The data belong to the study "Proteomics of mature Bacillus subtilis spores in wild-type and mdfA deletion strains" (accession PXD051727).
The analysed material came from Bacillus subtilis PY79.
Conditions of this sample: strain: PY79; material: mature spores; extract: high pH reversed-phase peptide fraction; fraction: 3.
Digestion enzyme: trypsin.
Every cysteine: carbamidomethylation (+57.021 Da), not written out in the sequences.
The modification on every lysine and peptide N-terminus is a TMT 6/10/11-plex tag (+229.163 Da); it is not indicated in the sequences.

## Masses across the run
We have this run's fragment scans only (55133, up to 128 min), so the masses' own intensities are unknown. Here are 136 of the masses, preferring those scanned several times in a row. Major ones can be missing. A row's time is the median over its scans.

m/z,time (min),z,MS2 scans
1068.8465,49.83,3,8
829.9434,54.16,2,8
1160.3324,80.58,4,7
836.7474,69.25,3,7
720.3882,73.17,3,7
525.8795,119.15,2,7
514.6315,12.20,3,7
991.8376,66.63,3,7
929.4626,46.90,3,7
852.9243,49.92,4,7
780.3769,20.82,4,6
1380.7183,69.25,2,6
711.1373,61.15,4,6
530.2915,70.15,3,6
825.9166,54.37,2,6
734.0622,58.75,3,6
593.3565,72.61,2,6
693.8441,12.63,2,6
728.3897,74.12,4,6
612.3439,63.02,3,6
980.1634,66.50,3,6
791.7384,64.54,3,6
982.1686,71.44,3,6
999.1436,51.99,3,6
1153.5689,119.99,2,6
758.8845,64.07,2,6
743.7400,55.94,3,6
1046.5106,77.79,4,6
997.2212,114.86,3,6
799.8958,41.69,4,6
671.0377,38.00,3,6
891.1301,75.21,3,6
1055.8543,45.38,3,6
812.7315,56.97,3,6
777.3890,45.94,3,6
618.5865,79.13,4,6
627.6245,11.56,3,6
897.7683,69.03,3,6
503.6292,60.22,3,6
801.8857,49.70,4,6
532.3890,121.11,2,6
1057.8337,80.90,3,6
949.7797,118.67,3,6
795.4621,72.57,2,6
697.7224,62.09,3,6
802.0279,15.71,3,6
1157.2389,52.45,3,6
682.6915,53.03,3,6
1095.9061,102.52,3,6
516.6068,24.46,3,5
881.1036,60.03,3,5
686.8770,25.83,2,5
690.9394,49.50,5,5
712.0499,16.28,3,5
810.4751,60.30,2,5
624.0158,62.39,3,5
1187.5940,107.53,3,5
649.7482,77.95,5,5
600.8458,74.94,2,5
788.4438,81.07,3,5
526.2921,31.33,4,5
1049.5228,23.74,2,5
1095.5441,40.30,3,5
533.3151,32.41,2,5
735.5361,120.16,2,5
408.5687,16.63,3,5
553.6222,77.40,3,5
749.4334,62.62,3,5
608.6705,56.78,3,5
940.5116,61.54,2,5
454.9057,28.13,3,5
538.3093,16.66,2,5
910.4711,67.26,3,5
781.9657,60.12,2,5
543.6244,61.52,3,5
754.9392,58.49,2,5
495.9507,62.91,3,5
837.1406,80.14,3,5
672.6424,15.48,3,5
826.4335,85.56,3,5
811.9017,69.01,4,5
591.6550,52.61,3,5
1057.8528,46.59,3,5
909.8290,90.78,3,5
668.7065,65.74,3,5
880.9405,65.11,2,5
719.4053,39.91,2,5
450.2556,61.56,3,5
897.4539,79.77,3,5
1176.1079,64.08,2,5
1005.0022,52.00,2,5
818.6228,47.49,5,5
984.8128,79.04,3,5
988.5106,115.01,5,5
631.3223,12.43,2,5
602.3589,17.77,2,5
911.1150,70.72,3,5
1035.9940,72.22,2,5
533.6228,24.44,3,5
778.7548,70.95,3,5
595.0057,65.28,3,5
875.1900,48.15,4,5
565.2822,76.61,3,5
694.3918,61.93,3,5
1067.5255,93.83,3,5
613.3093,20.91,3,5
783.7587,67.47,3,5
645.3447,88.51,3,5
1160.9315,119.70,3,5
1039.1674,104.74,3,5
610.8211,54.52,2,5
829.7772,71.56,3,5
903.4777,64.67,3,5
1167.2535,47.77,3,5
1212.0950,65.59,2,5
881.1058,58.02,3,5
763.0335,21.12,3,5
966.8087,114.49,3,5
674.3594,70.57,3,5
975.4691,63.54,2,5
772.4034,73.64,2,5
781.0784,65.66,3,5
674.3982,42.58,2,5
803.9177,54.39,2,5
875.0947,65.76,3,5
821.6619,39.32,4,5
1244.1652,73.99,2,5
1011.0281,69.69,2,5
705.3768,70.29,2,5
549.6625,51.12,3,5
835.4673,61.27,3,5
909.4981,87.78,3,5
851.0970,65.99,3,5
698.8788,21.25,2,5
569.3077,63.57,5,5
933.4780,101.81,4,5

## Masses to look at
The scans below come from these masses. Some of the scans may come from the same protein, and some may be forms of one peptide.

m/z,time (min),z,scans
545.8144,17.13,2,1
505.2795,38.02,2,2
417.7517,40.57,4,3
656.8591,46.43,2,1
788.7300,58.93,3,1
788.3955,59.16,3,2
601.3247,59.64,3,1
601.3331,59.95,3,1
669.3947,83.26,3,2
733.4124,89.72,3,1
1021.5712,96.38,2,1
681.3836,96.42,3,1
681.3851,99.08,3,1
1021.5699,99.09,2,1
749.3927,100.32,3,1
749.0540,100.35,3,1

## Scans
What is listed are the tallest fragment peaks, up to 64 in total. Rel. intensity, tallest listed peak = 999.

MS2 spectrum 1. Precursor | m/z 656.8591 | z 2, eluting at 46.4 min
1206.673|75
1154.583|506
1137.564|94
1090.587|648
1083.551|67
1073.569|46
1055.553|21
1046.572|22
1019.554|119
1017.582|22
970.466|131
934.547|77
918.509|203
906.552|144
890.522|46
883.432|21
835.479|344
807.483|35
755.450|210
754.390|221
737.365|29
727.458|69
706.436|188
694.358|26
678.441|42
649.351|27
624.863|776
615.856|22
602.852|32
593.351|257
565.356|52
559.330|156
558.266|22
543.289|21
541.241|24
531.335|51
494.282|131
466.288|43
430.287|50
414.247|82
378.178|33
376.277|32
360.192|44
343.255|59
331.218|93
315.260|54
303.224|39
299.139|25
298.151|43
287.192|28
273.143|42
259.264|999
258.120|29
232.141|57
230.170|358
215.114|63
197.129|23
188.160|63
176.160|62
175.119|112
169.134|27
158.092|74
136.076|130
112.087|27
Candidate: LSEPVYYGR
Confidence in the match: almost certain, 99%
Also possible: none
Assignments:
1206.673|75 (?)
1154.583|506 (?)
1137.564|94 (?)
1090.587|648 (?)
1083.551|67 (?)
1073.569|46 (?)
1055.553|21 (?)
1046.572|22 (?)
1019.554|119 (?)
1017.582|22 (?)
970.466|131 (y_8)
934.547|77 (?)
918.509|203 (b_6)
906.552|144 (?)
890.522|46 (a_6)
883.432|21 (y_7)
835.479|344 (?)
807.483|35 (?)
755.450|210 (b_5)
754.390|221 (y_6)
737.365|29 (y_6-NH3)
727.458|69 (a_5)
706.436|188 (?)
694.358|26 (?)
678.441|42 (?)
649.351|27 (?)
624.863|776 (?)
615.856|22 (?)
602.852|32 (?)
593.351|257 (?)
565.356|52 (?)
559.330|156 (b_3)
558.266|22 (y_4)
543.289|21 (?)
541.241|24 (y_4-NH3)
531.335|51 (a_3)
494.282|131 (?)
466.288|43 (?)
430.287|50 (b_2)
414.247|82 (?)
378.178|33 (y_3-NH3)
376.277|32 (?)
360.192|44 (int(PVY))
343.255|59 (b_1)
331.218|93 (?)
315.260|54 (a_1)
303.224|39 (?)
299.139|25 (?)
298.151|43 (?)
287.192|28 (?)
273.143|42 (?)
259.264|999 (?)
258.120|29 (?)
232.141|57 (y_2)
230.170|358 (whole tag)
215.114|63 (y_2-NH3)
197.129|23 (?)
188.160|63 (?)
176.160|62 (?)
175.119|112 (y_1)
169.134|27 (?)
158.092|74 (y_1-NH3)
136.076|130 (imm. Y)
112.087|27 (imm. R-NH3)

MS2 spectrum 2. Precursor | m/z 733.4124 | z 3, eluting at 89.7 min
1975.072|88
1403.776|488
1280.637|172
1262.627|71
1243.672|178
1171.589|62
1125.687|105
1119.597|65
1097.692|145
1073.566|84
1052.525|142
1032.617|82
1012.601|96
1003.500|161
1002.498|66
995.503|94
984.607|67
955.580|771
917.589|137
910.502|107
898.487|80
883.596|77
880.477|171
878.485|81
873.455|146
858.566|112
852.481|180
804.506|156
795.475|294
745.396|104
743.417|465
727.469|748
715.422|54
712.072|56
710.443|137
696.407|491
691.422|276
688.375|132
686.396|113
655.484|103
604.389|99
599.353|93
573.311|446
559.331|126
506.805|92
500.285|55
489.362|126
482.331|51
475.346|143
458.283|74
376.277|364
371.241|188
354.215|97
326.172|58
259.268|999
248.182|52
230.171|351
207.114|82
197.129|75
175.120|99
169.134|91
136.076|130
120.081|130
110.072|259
Candidate: RILDIN[+0.9840]GLYDVPVEPVR
Confidence in the match: almost certain, 98%
Also possible: none
Assignments:
1975.072|88 (?)
1403.776|488 (b_10)
1280.637|172 (?)
1262.627|71 (?)
1243.672|178 (y_11)
1171.589|62 (?)
1125.687|105 (b_8)
1119.597|65 (?)
1097.692|145 (a_8)
1073.566|84 (y_9)
1052.525|142 (?)
1032.617|82 (?)
1012.601|96 (b_7)
1003.500|161 (?)
1002.498|66 (?)
995.503|94 (?)
984.607|67 (a_7)
955.580|771 (b_6)
917.589|137 (?)
910.502|107 (y_8)
898.487|80 (y_16-NH3^2)
883.596|77 (?)
880.477|171 (?)
878.485|81 (?)
873.455|146 (?)
858.566|112 (?)
852.481|180 (?)
804.506|156 (?)
795.475|294 (y_7)
745.396|104 (?)
743.417|465 (b_11-NH3^2)
727.469|748 (b_4)
715.422|54 (?)
712.072|56 (?)
710.443|137 (b_4-NH3)
696.407|491 (y_6)
691.422|276 (?)
688.375|132 (?)
686.396|113 (?)
655.484|103 (?)
604.389|99 (?)
599.353|93 (y_5)
573.311|446 (?)
559.331|126 (?)
506.805|92 (b_7^2)
500.285|55 (y_4)
489.362|126 (?)
482.331|51 (b_2-NH3)
475.346|143 (?)
458.283|74 (?)
376.277|364 (?)
371.241|188 (y_3)
354.215|97 (y_3-NH3)
326.172|58 (int(PVE))
259.268|999 (?)
248.182|52 (?)
230.171|351 (whole tag)
207.114|82 (?)
197.129|75 (int(VP))
175.120|99 (y_1)
169.134|91 (int(VP-CO))
136.076|130 (imm. Y)
120.081|130 (?)
110.072|259 (?)

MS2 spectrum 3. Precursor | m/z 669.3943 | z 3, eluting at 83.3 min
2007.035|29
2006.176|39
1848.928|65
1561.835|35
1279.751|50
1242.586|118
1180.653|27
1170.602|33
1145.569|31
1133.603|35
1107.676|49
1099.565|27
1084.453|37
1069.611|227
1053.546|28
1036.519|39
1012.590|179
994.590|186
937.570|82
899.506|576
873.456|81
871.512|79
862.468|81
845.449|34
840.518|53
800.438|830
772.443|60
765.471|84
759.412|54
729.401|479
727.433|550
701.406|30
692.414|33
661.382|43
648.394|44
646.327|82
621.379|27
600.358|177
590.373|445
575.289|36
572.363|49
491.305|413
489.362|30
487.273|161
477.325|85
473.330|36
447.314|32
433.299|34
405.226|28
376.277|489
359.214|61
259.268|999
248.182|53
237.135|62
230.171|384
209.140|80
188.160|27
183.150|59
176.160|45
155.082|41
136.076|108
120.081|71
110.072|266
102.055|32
Candidate: EQIEAVIGPIHVDK
Confidence in the match: almost certain, 99%
Also possible: none
Assignments:
2007.035|29 (?)
2006.176|39 (parent)
1848.928|65 (?)
1561.835|35 (?)
1279.751|50 (b_10)
1242.586|118 (?)
1180.653|27 (?)
1170.602|33 (?)
1145.569|31 (?)
1133.603|35 (?)
1107.676|49 (y_8)
1099.565|27 (?)
1084.453|37 (?)
1069.611|227 (b_8)
1053.546|28 (?)
1036.519|39 (?)
1012.590|179 (b_7)
994.590|186 (y_7)
937.570|82 (y_6)
899.506|576 (b_6)
873.456|81 (?)
871.512|79 (a_6)
862.468|81 (?)
845.449|34 (?)
840.518|53 (y_5)
800.438|830 (b_5)
772.443|60 (a_5)
765.471|84 (?)
759.412|54 (?)
729.401|479 (b_4)
727.433|550 (y_4)
701.406|30 (a_4)
692.414|33 (?)
661.382|43 (?)
648.394|44 (?)
646.327|82 (?)
621.379|27 (?)
600.358|177 (b_3)
590.373|445 (y_3)
575.289|36 (?)
572.363|49 (a_3)
491.305|413 (y_2)
489.362|30 (?)
487.273|161 (b_2)
477.325|85 (?)
473.330|36 (?)
447.314|32 (?)
433.299|34 (?)
405.226|28 (int(GPIH))
376.277|489 (y_1)
359.214|61 (b_1)
259.268|999 (?)
248.182|53 (?)
237.135|62 (int(HV))
230.171|384 (whole tag)
209.140|80 (int(HV-CO))
188.160|27 (?)
183.150|59 (?)
176.160|45 (?)
155.082|41 (int(GP))
136.076|108 (?)
120.081|71 (?)
110.072|266 (imm. H)
102.055|32 (imm. E)

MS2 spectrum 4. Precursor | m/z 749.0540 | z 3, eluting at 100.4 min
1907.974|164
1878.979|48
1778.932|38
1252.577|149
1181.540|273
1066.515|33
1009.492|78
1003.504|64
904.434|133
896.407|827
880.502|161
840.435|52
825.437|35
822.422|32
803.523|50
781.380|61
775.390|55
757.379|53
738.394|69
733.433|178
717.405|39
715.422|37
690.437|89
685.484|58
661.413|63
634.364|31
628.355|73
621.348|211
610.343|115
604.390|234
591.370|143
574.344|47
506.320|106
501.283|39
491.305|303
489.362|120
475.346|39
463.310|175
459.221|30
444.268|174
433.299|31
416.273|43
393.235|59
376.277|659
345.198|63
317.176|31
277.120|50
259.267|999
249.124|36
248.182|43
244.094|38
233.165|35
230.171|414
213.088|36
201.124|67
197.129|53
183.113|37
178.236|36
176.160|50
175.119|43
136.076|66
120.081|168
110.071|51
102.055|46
Candidate: YLDCDIGDALFEIDK
Confidence in the match: almost certain, 99%
Also possible: none
Assignments:
1907.974|164 (?)
1878.979|48 (?)
1778.932|38 (?)
1252.577|149 (b_9)
1181.540|273 (b_8)
1066.515|33 (b_7)
1009.492|78 (b_6)
1003.504|64 (?)
904.434|133 (?)
896.407|827 (b_5)
880.502|161 (y_5)
840.435|52 (?)
825.437|35 (?)
822.422|32 (?)
803.523|50 (?)
781.380|61 (b_4)
775.390|55 (?)
757.379|53 (?)
738.394|69 (?)
733.433|178 (y_4)
717.405|39 (?)
715.422|37 (y_4-H2O)
690.437|89 (?)
685.484|58 (?)
661.413|63 (?)
634.364|31 (?)
628.355|73 (?)
621.348|211 (b_3)
610.343|115 (?)
604.390|234 (y_3)
591.370|143 (?)
574.344|47 (?)
506.320|106 (b_2)
501.283|39 (?)
491.305|303 (y_2)
489.362|120 (?)
475.346|39 (?)
463.310|175 (?)
459.221|30 (?)
444.268|174 (?)
433.299|31 (?)
416.273|43 (?)
393.235|59 (b_1)
376.277|659 (y_1)
345.198|63 (?)
317.176|31 (?)
277.120|50 (int(FE))
259.267|999 (?)
249.124|36 (int(FE-CO))
248.182|43 (?)
244.094|38 (int(GDA))
233.165|35 (?)
230.171|414 (whole tag)
213.088|36 (?)
201.124|67 (?)
197.129|53 (?)
183.113|37 (?)
178.236|36 (?)
176.160|50 (?)
175.119|43 (?)
136.076|66 (imm. Y)
120.081|168 (imm. F)
110.071|51 (?)
102.055|46 (imm. E)

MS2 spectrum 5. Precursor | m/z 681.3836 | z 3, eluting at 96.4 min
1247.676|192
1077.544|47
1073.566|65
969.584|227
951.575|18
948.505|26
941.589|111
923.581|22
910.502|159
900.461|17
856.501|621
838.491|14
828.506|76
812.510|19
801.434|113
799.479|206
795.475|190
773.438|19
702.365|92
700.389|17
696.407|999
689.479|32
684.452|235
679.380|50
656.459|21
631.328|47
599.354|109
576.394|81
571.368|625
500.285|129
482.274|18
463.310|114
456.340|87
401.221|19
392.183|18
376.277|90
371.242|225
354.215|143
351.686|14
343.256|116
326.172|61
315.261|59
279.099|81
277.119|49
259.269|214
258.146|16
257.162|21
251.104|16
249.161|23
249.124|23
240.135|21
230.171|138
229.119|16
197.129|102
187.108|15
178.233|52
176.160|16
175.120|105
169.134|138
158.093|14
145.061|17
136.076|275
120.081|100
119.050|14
Relative to scan 2, the neutral mass is about 156.09 Da lighter. Shared peaks include that scan's y_1, y_3, y_4, y_5, y_6, y_7, y_8 and y_9. Moved by the same mass: scan 2's b_6 to 799.479 (b_5 here), b_7 to 856.501 (b_6 here), b_8 to 969.584 (b_7 here), b_10 to 1247.676 (b_9 here).
Candidate: ILDIN[+0.9840]GLYDVPVEPVR
Confidence in the match: almost certain, 99%
Also possible: none
Assignments:
1247.676|192 (b_9)
1077.544|47 (?)
1073.566|65 (y_9)
969.584|227 (b_7)
951.575|18 (b_7-H2O)
948.505|26 (?)
941.589|111 (a_7)
923.581|22 (?)
910.502|159 (y_8)
900.461|17 (?)
856.501|621 (b_6)
838.491|14 (b_6-H2O)
828.506|76 (a_6)
812.510|19 (?)
801.434|113 (?)
799.479|206 (b_5)
795.475|190 (y_7)
773.438|19 (?)
702.365|92 (?)
700.389|17 (?)
696.407|999 (y_6)
689.479|32 (?)
684.452|235 (b_4)
679.380|50 (y_6-NH3)
656.459|21 (a_4)
631.328|47 (?)
599.354|109 (y_5)
576.394|81 (?)
571.368|625 (b_3)
500.285|129 (y_4)
482.274|18 (y_4-H2O)
463.310|114 (?)
456.340|87 (b_2)
401.221|19 (?)
392.183|18 (int(LYD))
376.277|90 (?)
371.242|225 (y_3)
354.215|143 (y_3-NH3)
351.686|14 (?)
343.256|116 (b_1)
326.172|61 (int(PVE))
315.261|59 (a_1)
279.099|81 (int(YD))
277.119|49 (?)
259.269|214 (?)
258.146|16 (?)
257.162|21 (y_2-NH3)
251.104|16 (int(YD-CO))
249.161|23 (?)
249.124|23 (?)
240.135|21 (?)
230.171|138 (whole tag)
229.119|16 (int(LD))
197.129|102 (int(VP))
187.108|15 (?)
178.233|52 (?)
176.160|16 (?)
175.120|105 (y_1)
169.134|138 (int(VP-CO))
158.093|14 (y_1-NH3)
145.061|17 (?)
136.076|275 (imm. Y)
120.081|100 (?)
119.050|14 (?)

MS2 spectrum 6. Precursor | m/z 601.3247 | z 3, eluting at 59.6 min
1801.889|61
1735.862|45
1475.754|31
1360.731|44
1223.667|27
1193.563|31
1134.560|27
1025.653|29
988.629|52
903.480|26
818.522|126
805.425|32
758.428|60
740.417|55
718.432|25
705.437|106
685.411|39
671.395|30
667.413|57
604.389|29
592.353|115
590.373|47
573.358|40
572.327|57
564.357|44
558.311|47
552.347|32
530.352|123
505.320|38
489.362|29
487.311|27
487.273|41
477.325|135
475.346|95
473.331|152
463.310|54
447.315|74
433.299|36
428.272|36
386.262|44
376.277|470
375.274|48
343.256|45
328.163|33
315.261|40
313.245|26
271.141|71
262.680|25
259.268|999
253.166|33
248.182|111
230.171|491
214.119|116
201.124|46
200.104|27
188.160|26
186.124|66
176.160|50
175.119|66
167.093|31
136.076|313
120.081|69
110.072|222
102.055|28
Candidate: EQALSYYQDVK
Confidence in the match: highly likely, 90%
Also possible: none
Assignments:
1801.889|61 (?)
1735.862|45 (?)
1475.754|31 (?)
1360.731|44 (?)
1223.667|27 (?)
1193.563|31 (?)
1134.560|27 (?)
1025.653|29 (?)
988.629|52 (?)
903.480|26 (b_6-H2O)
818.522|126 (?)
805.425|32 (?)
758.428|60 (b_5)
740.417|55 (b_5-H2O)
718.432|25 (y_4)
705.437|106 (?)
685.411|39 (?)
671.395|30 (b_4)
667.413|57 (?)
604.389|29 (?)
592.353|115 (?)
590.373|47 (y_3)
573.358|40 (?)
572.327|57 (?)
564.357|44 (?)
558.311|47 (b_3)
552.347|32 (?)
530.352|123 (?)
505.320|38 (?)
489.362|29 (?)
487.311|27 (?)
487.273|41 (b_2)
477.325|135 (?)
475.346|95 (y_2)
473.331|152 (?)
463.310|54 (?)
447.315|74 (?)
433.299|36 (?)
428.272|36 (?)
386.262|44 (?)
376.277|470 (y_1)
375.274|48 (?)
343.256|45 (?)
328.163|33 (?)
315.261|40 (?)
313.245|26 (?)
271.141|71 (?)
262.680|25 (?)
259.268|999 (?)
253.166|33 (?)
248.182|111 (?)
230.171|491 (whole tag)
214.119|116 (?)
201.124|46 (?)
200.104|27 (?)
188.160|26 (?)
186.124|66 (?)
176.160|50 (?)
175.119|66 (?)
167.093|31 (?)
136.076|313 (imm. Y)
120.081|69 (?)
110.072|222 (?)
102.055|28 (imm. E)

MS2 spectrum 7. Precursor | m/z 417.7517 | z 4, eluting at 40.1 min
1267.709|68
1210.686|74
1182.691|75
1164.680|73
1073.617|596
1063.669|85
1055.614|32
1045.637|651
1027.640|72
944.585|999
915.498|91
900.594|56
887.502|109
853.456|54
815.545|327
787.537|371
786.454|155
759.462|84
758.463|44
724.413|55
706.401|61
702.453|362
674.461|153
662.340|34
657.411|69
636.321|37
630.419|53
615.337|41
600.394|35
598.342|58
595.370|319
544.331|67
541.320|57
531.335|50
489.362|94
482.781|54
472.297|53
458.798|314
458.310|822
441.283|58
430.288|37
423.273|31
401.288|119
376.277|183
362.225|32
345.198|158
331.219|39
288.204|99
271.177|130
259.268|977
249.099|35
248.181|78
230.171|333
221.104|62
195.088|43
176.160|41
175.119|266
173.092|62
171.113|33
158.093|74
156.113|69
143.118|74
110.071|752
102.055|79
Candidate: TKYETELGLR
Confidence in the match: highly likely, 85%
Also possible: none of these (less likely, 15%)
Assignments:
1267.709|68 (?)
1210.686|74 (?)
1182.691|75 (?)
1164.680|73 (?)
1073.617|596 (?)
1063.669|85 (?)
1055.614|32 (?)
1045.637|651 (?)
1027.640|72 (?)
944.585|999 (?)
915.498|91 (?)
900.594|56 (?)
887.502|109 (?)
853.456|54 (?)
815.545|327 (?)
787.537|371 (?)
786.454|155 (?)
759.462|84 (?)
758.463|44 (?)
724.413|55 (?)
706.401|61 (?)
702.453|362 (?)
674.461|153 (?)
662.340|34 (?)
657.411|69 (?)
636.321|37 (?)
630.419|53 (?)
615.337|41 (?)
600.394|35 (?)
598.342|58 (?)
595.370|319 (?)
544.331|67 (?)
541.320|57 (b_5^2)
531.335|50 (?)
489.362|94 (?)
482.781|54 (?)
472.297|53 (?)
458.798|314 (?)
458.310|822 (y_4)
441.283|58 (y_4-NH3)
430.288|37 (?)
423.273|31 (?)
401.288|119 (?)
376.277|183 (?)
362.225|32 (?)
345.198|158 (?)
331.219|39 (b_1)
288.204|99 (y_2)
271.177|130 (y_2-NH3)
259.268|977 (?)
249.099|35 (?)
248.181|78 (?)
230.171|333 (whole tag)
221.104|62 (?)
195.088|43 (?)
176.160|41 (?)
175.119|266 (y_1)
173.092|62 (?)
171.113|33 (?)
158.093|74 (y_1-NH3)
156.113|69 (?)
143.118|74 (?)
110.071|752 (?)
102.055|79 (imm. E)

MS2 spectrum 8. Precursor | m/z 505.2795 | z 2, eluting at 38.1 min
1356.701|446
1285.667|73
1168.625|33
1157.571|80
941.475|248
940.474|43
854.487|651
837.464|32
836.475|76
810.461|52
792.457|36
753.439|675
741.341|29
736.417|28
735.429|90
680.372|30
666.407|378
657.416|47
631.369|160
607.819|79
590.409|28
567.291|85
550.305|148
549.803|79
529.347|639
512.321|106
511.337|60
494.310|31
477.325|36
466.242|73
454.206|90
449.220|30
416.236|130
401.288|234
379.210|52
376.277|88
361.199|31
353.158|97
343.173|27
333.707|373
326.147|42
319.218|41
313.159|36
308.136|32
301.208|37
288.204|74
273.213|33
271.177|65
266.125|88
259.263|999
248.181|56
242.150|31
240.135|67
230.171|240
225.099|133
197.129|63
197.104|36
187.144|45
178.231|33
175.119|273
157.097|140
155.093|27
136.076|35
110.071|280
Candidate: unassigned

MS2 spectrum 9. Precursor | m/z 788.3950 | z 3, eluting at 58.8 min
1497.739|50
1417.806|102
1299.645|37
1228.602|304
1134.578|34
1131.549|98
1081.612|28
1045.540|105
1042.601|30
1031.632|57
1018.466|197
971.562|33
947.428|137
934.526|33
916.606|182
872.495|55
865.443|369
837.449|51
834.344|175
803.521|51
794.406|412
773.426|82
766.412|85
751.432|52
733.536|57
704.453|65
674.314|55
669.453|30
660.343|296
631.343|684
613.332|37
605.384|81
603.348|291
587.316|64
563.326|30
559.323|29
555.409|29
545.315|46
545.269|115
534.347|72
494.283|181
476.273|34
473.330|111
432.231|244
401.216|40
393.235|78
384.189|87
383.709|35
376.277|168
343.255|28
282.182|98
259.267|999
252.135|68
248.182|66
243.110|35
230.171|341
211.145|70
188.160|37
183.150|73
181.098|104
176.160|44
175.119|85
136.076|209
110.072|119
Candidate: YTHYAPTAPLAICEGSPER selected as M+1
Confidence in the match: almost certain, 99%
Also possible: none
Assignments:
1497.739|50 (y_14)
1417.806|102 (?)
1299.645|37 (y_12)
1228.602|304 (y_11)
1134.578|34 (b_8)
1131.549|98 (y_10)
1081.612|28 (?)
1045.540|105 (b_7-H2O)
1042.601|30 (?)
1031.632|57 (?)
1018.466|197 (y_9)
971.562|33 (?)
947.428|137 (y_8)
934.526|33 (?)
916.606|182 (?)
872.495|55 (?)
865.443|369 (b_5)
837.449|51 (a_5)
834.344|175 (y_7)
803.521|51 (?)
794.406|412 (b_4)
773.426|82 (?)
766.412|85 (a_4)
751.432|52 (?)
733.536|57 (?)
704.453|65 (?)
674.314|55 (y_6)
669.453|30 (?)
660.343|296 (?)
631.343|684 (b_3)
613.332|37 (b_3-H2O)
605.384|81 (?)
603.348|291 (a_3)
587.316|64 (?)
563.326|30 (?)
559.323|29 (?)
555.409|29 (?)
545.315|46 (?)
545.269|115 (y_5)
534.347|72 (?)
494.283|181 (b_2)
476.273|34 (b_2-H2O)
473.330|111 (?)
432.231|244 (?)
401.216|40 (y_3)
393.235|78 (b_1)
384.189|87 (y_3-NH3)
383.709|35 (?)
376.277|168 (?)
343.255|28 (?)
282.182|98 (int(APL))
259.267|999 (?)
252.135|68 (?)
248.182|66 (?)
243.110|35 (?)
230.171|341 (whole tag)
211.145|70 (int(PL))
188.160|37 (?)
183.150|73 (int(PL-CO))
181.098|104 (?)
176.160|44 (?)
175.119|85 (y_1)
136.076|209 (imm. Y)
110.072|119 (imm. H)

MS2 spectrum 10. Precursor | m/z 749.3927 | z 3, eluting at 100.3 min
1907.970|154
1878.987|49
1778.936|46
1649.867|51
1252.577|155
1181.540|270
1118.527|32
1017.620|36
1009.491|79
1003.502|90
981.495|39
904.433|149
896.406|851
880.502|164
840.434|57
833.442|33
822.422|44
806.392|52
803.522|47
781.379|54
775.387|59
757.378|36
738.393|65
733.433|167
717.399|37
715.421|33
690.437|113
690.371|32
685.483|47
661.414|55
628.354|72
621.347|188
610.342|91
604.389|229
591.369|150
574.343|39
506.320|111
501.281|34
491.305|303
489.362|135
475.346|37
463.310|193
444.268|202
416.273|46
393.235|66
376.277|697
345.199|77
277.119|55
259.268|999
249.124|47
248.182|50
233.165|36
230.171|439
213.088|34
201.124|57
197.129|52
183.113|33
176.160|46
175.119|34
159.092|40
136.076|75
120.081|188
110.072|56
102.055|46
Candidate: YLDCDIGDALFEIDK selected as M+1
Confidence in the match: almost certain, 99%
Also possible: none
Assignments:
1907.970|154 (?)
1878.987|49 (?)
1778.936|46 (?)
1649.867|51 (?)
1252.577|155 (b_9)
1181.540|270 (b_8)
1118.527|32 (?)
1017.620|36 (?)
1009.491|79 (b_6)
1003.502|90 (?)
981.495|39 (a_6)
904.433|149 (?)
896.406|851 (b_5)
880.502|164 (y_5)
840.434|57 (?)
833.442|33 (?)
822.422|44 (?)
806.392|52 (?)
803.522|47 (?)
781.379|54 (b_4)
775.387|59 (?)
757.378|36 (?)
738.393|65 (?)
733.433|167 (y_4)
717.399|37 (?)
715.421|33 (y_4-H2O)
690.437|113 (?)
690.371|32 (?)
685.483|47 (?)
661.414|55 (?)
628.354|72 (?)
621.347|188 (b_3)
610.342|91 (?)
604.389|229 (y_3)
591.369|150 (?)
574.343|39 (?)
506.320|111 (b_2)
501.281|34 (?)
491.305|303 (y_2)
489.362|135 (?)
475.346|37 (?)
463.310|193 (?)
444.268|202 (?)
416.273|46 (?)
393.235|66 (b_1)
376.277|697 (y_1)
345.199|77 (?)
277.119|55 (int(FE))
259.268|999 (?)
249.124|47 (int(FE-CO))
248.182|50 (?)
233.165|36 (?)
230.171|439 (whole tag)
213.088|34 (?)
201.124|57 (?)
197.129|52 (?)
183.113|33 (?)
176.160|46 (?)
175.119|34 (?)
159.092|40 (?)
136.076|75 (imm. Y)
120.081|188 (imm. F)
110.072|56 (?)
102.055|46 (imm. E)

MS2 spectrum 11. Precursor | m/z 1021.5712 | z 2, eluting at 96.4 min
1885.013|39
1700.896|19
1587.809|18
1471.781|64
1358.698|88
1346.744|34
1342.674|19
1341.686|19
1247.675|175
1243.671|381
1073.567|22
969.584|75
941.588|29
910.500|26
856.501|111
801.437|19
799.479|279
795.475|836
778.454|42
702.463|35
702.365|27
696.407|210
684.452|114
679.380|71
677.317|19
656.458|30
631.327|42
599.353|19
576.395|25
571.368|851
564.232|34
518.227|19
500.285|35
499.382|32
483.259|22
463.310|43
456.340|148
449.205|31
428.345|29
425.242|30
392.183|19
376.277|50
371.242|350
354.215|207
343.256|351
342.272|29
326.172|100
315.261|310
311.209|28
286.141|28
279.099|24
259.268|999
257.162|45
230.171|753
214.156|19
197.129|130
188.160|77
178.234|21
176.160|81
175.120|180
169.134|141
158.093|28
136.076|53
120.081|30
The same neutral mass as scan 5, at another charge and at about the same time. Shared peaks include that scan's y_1, y_3, y_4, y_5, y_6, y_7, y_8 and y_9.
Candidate: ILDIN[+0.9840]GLYDVPVEPVR
Confidence in the match: almost certain, 99%
Also possible: none
Assignments:
1885.013|39 (?)
1700.896|19 (?)
1587.809|18 (?)
1471.781|64 (y_13)
1358.698|88 (y_12)
1346.744|34 (b_10)
1342.674|19 (?)
1341.686|19 (?)
1247.675|175 (b_9)
1243.671|381 (y_11)
1073.567|22 (y_9)
969.584|75 (b_7)
941.588|29 (a_7)
910.500|26 (y_8)
856.501|111 (b_6)
801.437|19 (?)
799.479|279 (b_5)
795.475|836 (y_7)
778.454|42 (y_7-NH3)
702.463|35 (?)
702.365|27 (?)
696.407|210 (y_6)
684.452|114 (b_4)
679.380|71 (y_6-NH3)
677.317|19 (?)
656.458|30 (a_4)
631.327|42 (?)
599.353|19 (y_5)
576.395|25 (?)
571.368|851 (b_3)
564.232|34 (?)
518.227|19 (?)
500.285|35 (y_4)
499.382|32 (?)
483.259|22 (y_4-NH3)
463.310|43 (?)
456.340|148 (b_2)
449.205|31 (int(N[+0.9840]GLY))
428.345|29 (a_2)
425.242|30 (int(VPVE))
392.183|19 (int(LYD))
376.277|50 (?)
371.242|350 (y_3)
354.215|207 (y_3-NH3)
343.256|351 (b_1)
342.272|29 (?)
326.172|100 (int(PVE))
315.261|310 (a_1)
311.209|28 (?)
286.141|28 (int(IN[+0.9840]G))
279.099|24 (int(YD))
259.268|999 (?)
257.162|45 (y_2-NH3)
230.171|753 (whole tag)
214.156|19 (?)
197.129|130 (int(VP))
188.160|77 (?)
178.234|21 (?)
176.160|81 (?)
175.120|180 (y_1)
169.134|141 (int(VP-CO))
158.093|28 (y_1-NH3)
136.076|53 (imm. Y)
120.081|30 (?)

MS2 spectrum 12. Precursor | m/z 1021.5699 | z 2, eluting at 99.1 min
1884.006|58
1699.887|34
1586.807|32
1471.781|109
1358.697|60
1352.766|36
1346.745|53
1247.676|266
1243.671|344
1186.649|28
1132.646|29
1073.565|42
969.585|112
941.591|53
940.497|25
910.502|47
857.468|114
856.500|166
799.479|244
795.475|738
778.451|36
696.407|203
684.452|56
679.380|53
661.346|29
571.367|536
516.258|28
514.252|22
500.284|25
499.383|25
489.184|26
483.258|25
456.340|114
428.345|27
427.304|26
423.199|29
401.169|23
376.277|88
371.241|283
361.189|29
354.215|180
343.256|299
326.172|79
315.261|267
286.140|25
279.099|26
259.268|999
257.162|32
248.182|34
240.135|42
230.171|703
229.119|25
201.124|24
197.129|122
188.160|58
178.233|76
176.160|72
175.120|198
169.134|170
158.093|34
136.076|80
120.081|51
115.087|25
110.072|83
The same precursor as scan 11, but 3 min later. Shared peaks include scan 11's y_4, y_6, y_7, y_8, y_9, y_11, y_12 and y_13.
Candidate: ILDIN[+0.9840]GLYDVPVEPVR
Confidence in the match: almost certain, 99%
Also possible: none
Assignments:
1884.006|58 (?)
1699.887|34 (y_15)
1586.807|32 (y_14)
1471.781|109 (y_13)
1358.697|60 (y_12)
1352.766|36 (?)
1346.745|53 (b_10)
1247.676|266 (b_9)
1243.671|344 (y_11)
1186.649|28 (y_10)
1132.646|29 (b_8)
1073.565|42 (y_9)
969.585|112 (b_7)
941.591|53 (a_7)
940.497|25 (?)
910.502|47 (y_8)
857.468|114 (?)
856.500|166 (b_6)
799.479|244 (b_5)
795.475|738 (y_7)
778.451|36 (y_7-NH3)
696.407|203 (y_6)
684.452|56 (b_4)
679.380|53 (y_6-NH3)
661.346|29 (?)
571.367|536 (b_3)
516.258|28 (?)
514.252|22 (?)
500.284|25 (y_4)
499.383|25 (?)
489.184|26 (?)
483.258|25 (y_4-NH3)
456.340|114 (b_2)
428.345|27 (a_2)
427.304|26 (?)
423.199|29 (?)
401.169|23 (int(DIN[+0.9840]G))
376.277|88 (?)
371.241|283 (y_3)
361.189|29 (?)
354.215|180 (y_3-NH3)
343.256|299 (b_1)
326.172|79 (int(PVE))
315.261|267 (a_1)
286.140|25 (int(IN[+0.9840]G))
279.099|26 (int(YD))
259.268|999 (?)
257.162|32 (y_2-NH3)
248.182|34 (?)
240.135|42 (?)
230.171|703 (whole tag)
229.119|25 (int(LD))
201.124|24 (int(LD-CO))
197.129|122 (int(VP))
188.160|58 (?)
178.233|76 (?)
176.160|72 (?)
175.120|198 (y_1)
169.134|170 (int(VP-CO))
158.093|34 (y_1-NH3)
136.076|80 (imm. Y)
120.081|51 (?)
115.087|25 (?)
110.072|83 (?)

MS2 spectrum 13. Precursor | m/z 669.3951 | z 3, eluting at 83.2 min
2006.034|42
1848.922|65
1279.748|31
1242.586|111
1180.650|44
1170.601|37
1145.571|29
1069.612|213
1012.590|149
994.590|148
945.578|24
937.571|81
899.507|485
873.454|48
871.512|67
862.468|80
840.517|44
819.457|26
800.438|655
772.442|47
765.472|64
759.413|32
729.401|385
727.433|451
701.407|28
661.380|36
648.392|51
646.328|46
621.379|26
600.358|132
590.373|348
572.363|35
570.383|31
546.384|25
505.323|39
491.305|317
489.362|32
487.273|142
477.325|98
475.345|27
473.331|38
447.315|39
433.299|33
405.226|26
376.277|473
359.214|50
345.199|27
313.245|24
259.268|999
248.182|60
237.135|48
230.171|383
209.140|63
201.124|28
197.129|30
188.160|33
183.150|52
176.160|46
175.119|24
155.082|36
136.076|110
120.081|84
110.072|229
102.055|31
Same precursor as scan 3 and at about the same time. The peaks in common include scan 3's b_10, y_1, y_2, y_3, y_4, y_5, y_6 and y_7.
Candidate: EQIEAVIGPIHVDK
Confidence in the match: almost certain, 99%
Also possible: none
Assignments:
2006.034|42 (?)
1848.922|65 (?)
1279.748|31 (b_10)
1242.586|111 (?)
1180.650|44 (?)
1170.601|37 (?)
1145.571|29 (?)
1069.612|213 (b_8)
1012.590|149 (b_7)
994.590|148 (y_7)
945.578|24 (?)
937.571|81 (y_6)
899.507|485 (b_6)
873.454|48 (?)
871.512|67 (a_6)
862.468|80 (?)
840.517|44 (y_5)
819.457|26 (?)
800.438|655 (b_5)
772.442|47 (a_5)
765.472|64 (?)
759.413|32 (?)
729.401|385 (b_4)
727.433|451 (y_4)
701.407|28 (a_4)
661.380|36 (?)
648.392|51 (?)
646.328|46 (?)
621.379|26 (?)
600.358|132 (b_3)
590.373|348 (y_3)
572.363|35 (a_3)
570.383|31 (?)
546.384|25 (?)
505.323|39 (?)
491.305|317 (y_2)
489.362|32 (?)
487.273|142 (b_2)
477.325|98 (?)
475.345|27 (?)
473.331|38 (?)
447.315|39 (?)
433.299|33 (?)
405.226|26 (int(GPIH))
376.277|473 (y_1)
359.214|50 (b_1)
345.199|27 (?)
313.245|24 (?)
259.268|999 (?)
248.182|60 (?)
237.135|48 (int(HV))
230.171|383 (whole tag)
209.140|63 (int(HV-CO))
201.124|28 (?)
197.129|30 (?)
188.160|33 (?)
183.150|52 (?)
176.160|46 (?)
175.119|24 (?)
155.082|36 (int(GP))
136.076|110 (?)
120.081|84 (?)
110.072|229 (imm. H)
102.055|31 (imm. E)

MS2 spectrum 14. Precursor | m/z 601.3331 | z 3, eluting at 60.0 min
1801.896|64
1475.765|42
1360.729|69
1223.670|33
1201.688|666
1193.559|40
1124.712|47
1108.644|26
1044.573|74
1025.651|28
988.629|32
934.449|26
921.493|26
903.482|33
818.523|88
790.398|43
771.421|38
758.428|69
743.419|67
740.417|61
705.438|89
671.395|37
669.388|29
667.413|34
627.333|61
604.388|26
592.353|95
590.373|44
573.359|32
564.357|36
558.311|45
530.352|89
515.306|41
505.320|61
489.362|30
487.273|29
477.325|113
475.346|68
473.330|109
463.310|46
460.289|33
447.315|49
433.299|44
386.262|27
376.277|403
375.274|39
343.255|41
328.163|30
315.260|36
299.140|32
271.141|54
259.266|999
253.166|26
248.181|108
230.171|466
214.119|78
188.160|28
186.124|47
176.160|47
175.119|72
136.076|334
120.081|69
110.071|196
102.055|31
The same precursor as scan 6 and at about the same time. Shared peaks include scan 6's b_2, b_3, b_4, b_5, y_1, y_2 and y_3.
Candidate: EQALSYYQDVK
Confidence in the match: highly likely, 90%
Also possible: none
Assignments:
1801.896|64 (?)
1475.765|42 (?)
1360.729|69 (?)
1223.670|33 (?)
1201.688|666 (?)
1193.559|40 (?)
1124.712|47 (?)
1108.644|26 (?)
1044.573|74 (?)
1025.651|28 (?)
988.629|32 (?)
934.449|26 (?)
921.493|26 (b_6)
903.482|33 (b_6-H2O)
818.523|88 (?)
790.398|43 (?)
771.421|38 (?)
758.428|69 (b_5)
743.419|67 (?)
740.417|61 (b_5-H2O)
705.438|89 (?)
671.395|37 (b_4)
669.388|29 (?)
667.413|34 (?)
627.333|61 (?)
604.388|26 (?)
592.353|95 (?)
590.373|44 (y_3)
573.359|32 (?)
564.357|36 (?)
558.311|45 (b_3)
530.352|89 (?)
515.306|41 (?)
505.320|61 (?)
489.362|30 (?)
487.273|29 (b_2)
477.325|113 (?)
475.346|68 (y_2)
473.330|109 (?)
463.310|46 (?)
460.289|33 (?)
447.315|49 (?)
433.299|44 (?)
386.262|27 (?)
376.277|403 (y_1)
375.274|39 (?)
343.255|41 (?)
328.163|30 (?)
315.260|36 (?)
299.140|32 (?)
271.141|54 (?)
259.266|999 (?)
253.166|26 (?)
248.181|108 (?)
230.171|466 (whole tag)
214.119|78 (?)
188.160|28 (?)
186.124|47 (?)
176.160|47 (?)
175.119|72 (?)
136.076|334 (imm. Y)
120.081|69 (?)
110.071|196 (?)
102.055|31 (imm. E)

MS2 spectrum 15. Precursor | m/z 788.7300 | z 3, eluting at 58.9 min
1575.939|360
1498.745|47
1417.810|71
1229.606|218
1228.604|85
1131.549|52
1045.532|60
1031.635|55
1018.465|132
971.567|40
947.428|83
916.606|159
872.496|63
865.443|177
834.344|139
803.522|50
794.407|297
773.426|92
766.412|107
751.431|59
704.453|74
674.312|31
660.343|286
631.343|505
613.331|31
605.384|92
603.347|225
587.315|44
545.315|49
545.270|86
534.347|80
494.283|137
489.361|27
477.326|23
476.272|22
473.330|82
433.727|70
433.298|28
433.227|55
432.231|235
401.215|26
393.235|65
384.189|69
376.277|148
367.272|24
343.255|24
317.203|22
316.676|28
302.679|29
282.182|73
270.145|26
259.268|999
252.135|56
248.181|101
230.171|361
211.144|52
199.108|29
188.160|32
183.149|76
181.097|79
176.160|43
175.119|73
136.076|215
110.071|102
Candidate: YTHYAPTAPLAICEGSPER selected as M+2
Confidence in the match: almost certain, 99%
Also possible: none
Assignments:
1575.939|360 (?)
1498.745|47 (?)
1417.810|71 (?)
1229.606|218 (y_11 M+1)
1228.604|85 (y_11)
1131.549|52 (y_10)
1045.532|60 (b_7-H2O)
1031.635|55 (?)
1018.465|132 (y_9)
971.567|40 (?)
947.428|83 (y_8)
916.606|159 (?)
872.496|63 (?)
865.443|177 (b_5)
834.344|139 (y_7)
803.522|50 (?)
794.407|297 (b_4)
773.426|92 (?)
766.412|107 (a_4)
751.431|59 (?)
704.453|74 (?)
674.312|31 (y_6)
660.343|286 (?)
631.343|505 (b_3)
613.331|31 (b_3-H2O)
605.384|92 (?)
603.347|225 (a_3)
587.315|44 (?)
545.315|49 (?)
545.270|86 (y_5)
534.347|80 (?)
494.283|137 (b_2)
489.361|27 (?)
477.326|23 (?)
476.272|22 (b_2-H2O)
473.330|82 (?)
433.727|70 (b_5^2 M+1)
433.298|28 (?)
433.227|55 (b_5^2)
432.231|235 (?)
401.215|26 (y_3)
393.235|65 (b_1)
384.189|69 (y_3-NH3)
376.277|148 (?)
367.272|24 (?)
343.255|24 (?)
317.203|22 (?)
316.676|28 (?)
302.679|29 (?)
282.182|73 (int(APL))
270.145|26 (int(APT))
259.268|999 (?)
252.135|56 (int(APT-H2O))
248.181|101 (?)
230.171|361 (whole tag)
211.144|52 (?)
199.108|29 (?)
188.160|32 (?)
183.149|76 (?)
181.097|79 (?)
176.160|43 (?)
175.119|73 (y_1)
136.076|215 (imm. Y)
110.071|102 (imm. H)

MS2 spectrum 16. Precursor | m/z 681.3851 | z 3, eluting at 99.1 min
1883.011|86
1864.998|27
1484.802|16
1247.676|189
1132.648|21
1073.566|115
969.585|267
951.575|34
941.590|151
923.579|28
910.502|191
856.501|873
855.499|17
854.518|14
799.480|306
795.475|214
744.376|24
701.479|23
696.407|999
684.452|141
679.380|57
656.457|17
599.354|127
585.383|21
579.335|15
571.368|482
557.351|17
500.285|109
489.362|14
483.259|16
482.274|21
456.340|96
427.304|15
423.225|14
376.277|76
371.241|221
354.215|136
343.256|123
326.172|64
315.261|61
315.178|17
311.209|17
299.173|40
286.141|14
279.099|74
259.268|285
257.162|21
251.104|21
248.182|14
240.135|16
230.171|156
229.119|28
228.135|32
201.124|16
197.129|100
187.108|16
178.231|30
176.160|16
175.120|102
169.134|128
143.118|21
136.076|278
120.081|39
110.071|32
The same precursor as scan 5, but 3 min later. Recurring here: that scan's y_1, y_3, y_4, y_5, y_6, y_7, y_8 and y_9.
Candidate: ILDIN[+0.9840]GLYDVPVEPVR
Confidence in the match: almost certain, 99%
Also possible: none
Assignments:
1883.011|86 (?)
1864.998|27 (?)
1484.802|16 (?)
1247.676|189 (b_9)
1132.648|21 (b_8)
1073.566|115 (y_9)
969.585|267 (b_7)
951.575|34 (b_7-H2O)
941.590|151 (a_7)
923.579|28 (?)
910.502|191 (y_8)
856.501|873 (b_6)
855.499|17 (?)
854.518|14 (?)
799.480|306 (b_5)
795.475|214 (y_7)
744.376|24 (?)
701.479|23 (?)
696.407|999 (y_6)
684.452|141 (b_4)
679.380|57 (y_6-NH3)
656.457|17 (a_4)
599.354|127 (y_5)
585.383|21 (?)
579.335|15 (?)
571.368|482 (b_3)
557.351|17 (?)
500.285|109 (y_4)
489.362|14 (?)
483.259|16 (y_4-NH3)
482.274|21 (y_4-H2O)
456.340|96 (b_2)
427.304|15 (?)
423.225|14 (int(PVEP))
376.277|76 (?)
371.241|221 (y_3)
354.215|136 (y_3-NH3)
343.256|123 (b_1)
326.172|64 (int(PVE))
315.261|61 (a_1)
315.178|17 (?)
311.209|17 (?)
299.173|40 (?)
286.141|14 (int(IN[+0.9840]G))
279.099|74 (int(YD))
259.268|285 (?)
257.162|21 (y_2-NH3)
251.104|21 (int(YD-CO))
248.182|14 (?)
240.135|16 (?)
230.171|156 (whole tag)
229.119|28 (int(LD))
228.135|32 (?)
201.124|16 (int(LD-CO))
197.129|100 (int(VP))
187.108|16 (?)
178.231|30 (?)
176.160|16 (?)
175.120|102 (y_1)
169.134|128 (int(VP-CO))
143.118|21 (?)
136.076|278 (imm. Y)
120.081|39 (?)
110.071|32 (?)

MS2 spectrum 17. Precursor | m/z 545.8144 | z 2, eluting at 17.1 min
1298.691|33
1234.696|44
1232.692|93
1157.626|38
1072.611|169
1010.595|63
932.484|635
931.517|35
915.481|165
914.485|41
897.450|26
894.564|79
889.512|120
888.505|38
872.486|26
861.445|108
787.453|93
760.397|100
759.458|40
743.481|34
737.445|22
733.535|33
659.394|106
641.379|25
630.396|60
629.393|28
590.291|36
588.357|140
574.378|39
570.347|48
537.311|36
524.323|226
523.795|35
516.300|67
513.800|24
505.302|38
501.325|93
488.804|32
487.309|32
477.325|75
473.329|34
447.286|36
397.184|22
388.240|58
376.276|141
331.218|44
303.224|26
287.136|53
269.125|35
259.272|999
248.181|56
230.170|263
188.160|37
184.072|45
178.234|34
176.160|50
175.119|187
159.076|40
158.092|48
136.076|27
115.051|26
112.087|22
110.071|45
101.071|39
Candidate: TGAETARR
Confidence in the match: more likely than not, 65%
Also possible: none of these (less likely, 35%)
Assignments:
1298.691|33 (?)
1234.696|44 (?)
1232.692|93 (?)
1157.626|38 (?)
1072.611|169 (?)
1010.595|63 (?)
932.484|635 (?)
931.517|35 (?)
915.481|165 (?)
914.485|41 (?)
897.450|26 (?)
894.564|79 (?)
889.512|120 (?)
888.505|38 (?)
872.486|26 (?)
861.445|108 (?)
787.453|93 (?)
760.397|100 (b_6)
759.458|40 (?)
743.481|34 (?)
737.445|22 (?)
733.535|33 (?)
659.394|106 (?)
641.379|25 (?)
630.396|60 (?)
629.393|28 (?)
590.291|36 (?)
588.357|140 (?)
574.378|39 (?)
570.347|48 (?)
537.311|36 (?)
524.323|226 (?)
523.795|35 (?)
516.300|67 (?)
513.800|24 (?)
505.302|38 (?)
501.325|93 (?)
488.804|32 (?)
487.309|32 (?)
477.325|75 (?)
473.329|34 (?)
447.286|36 (?)
397.184|22 (?)
388.240|58 (b_2)
376.276|141 (?)
331.218|44 (b_1)
303.224|26 (a_1)
287.136|53 (?)
269.125|35 (?)
259.272|999 (?)
248.181|56 (?)
230.170|263 (whole tag)
188.160|37 (?)
184.072|45 (?)
178.234|34 (?)
176.160|50 (?)
175.119|187 (y_1)
159.076|40 (?)
158.092|48 (y_1-NH3)
136.076|27 (?)
115.051|26 (?)
112.087|22 (imm. R-NH3)
110.071|45 (?)
101.071|39 (?)

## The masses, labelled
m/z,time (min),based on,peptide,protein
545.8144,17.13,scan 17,TGAETARR (uncertain),"yugP, if the peptide is right"
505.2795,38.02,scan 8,unknown,-
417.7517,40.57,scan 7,TKYETELGLR,-
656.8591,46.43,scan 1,LSEPVYYGR,yugP
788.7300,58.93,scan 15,YTHYAPTAPLAICEGSPER selected as M+2,ywlC
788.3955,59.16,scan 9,YTHYAPTAPLAICEGSPER selected as M+1,ywlC
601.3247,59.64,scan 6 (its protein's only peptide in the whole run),EQALSYYQDVK,rapG (rests on one peptide)
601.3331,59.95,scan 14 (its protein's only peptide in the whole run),EQALSYYQDVK,rapG (rests on one peptide)
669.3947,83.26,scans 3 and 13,EQIEAVIGPIHVDK,ywlC
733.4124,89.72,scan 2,RILDIN[+0.9840]GLYDVPVEPVR,yugP
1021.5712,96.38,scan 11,ILDIN[+0.9840]GLYDVPVEPVR,yugP
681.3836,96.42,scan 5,ILDIN[+0.9840]GLYDVPVEPVR,yugP
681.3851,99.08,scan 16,ILDIN[+0.9840]GLYDVPVEPVR,yugP
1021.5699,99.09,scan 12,ILDIN[+0.9840]GLYDVPVEPVR,yugP
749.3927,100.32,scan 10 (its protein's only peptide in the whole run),YLDCDIGDALFEIDK selected as M+1,yurK (rests on one peptide)
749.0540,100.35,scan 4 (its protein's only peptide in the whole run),YLDCDIGDALFEIDK,yurK (rests on one peptide)

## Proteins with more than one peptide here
- Scans 1, 2, 5, 11, 12 and 16: 3 peptides of Putative membrane protease YugP (yugP, O05248). These scans cover residues 45-61 and 77-85 of its 225 residues. Scan 17 may belong here too.
- Scans 3, 9, 13 and 15: 2 peptides of Threonylcarbamoyl-AMP synthase (ywlC, P39153). These scans cover residues 208-221 and 237-255 of its 346 residues.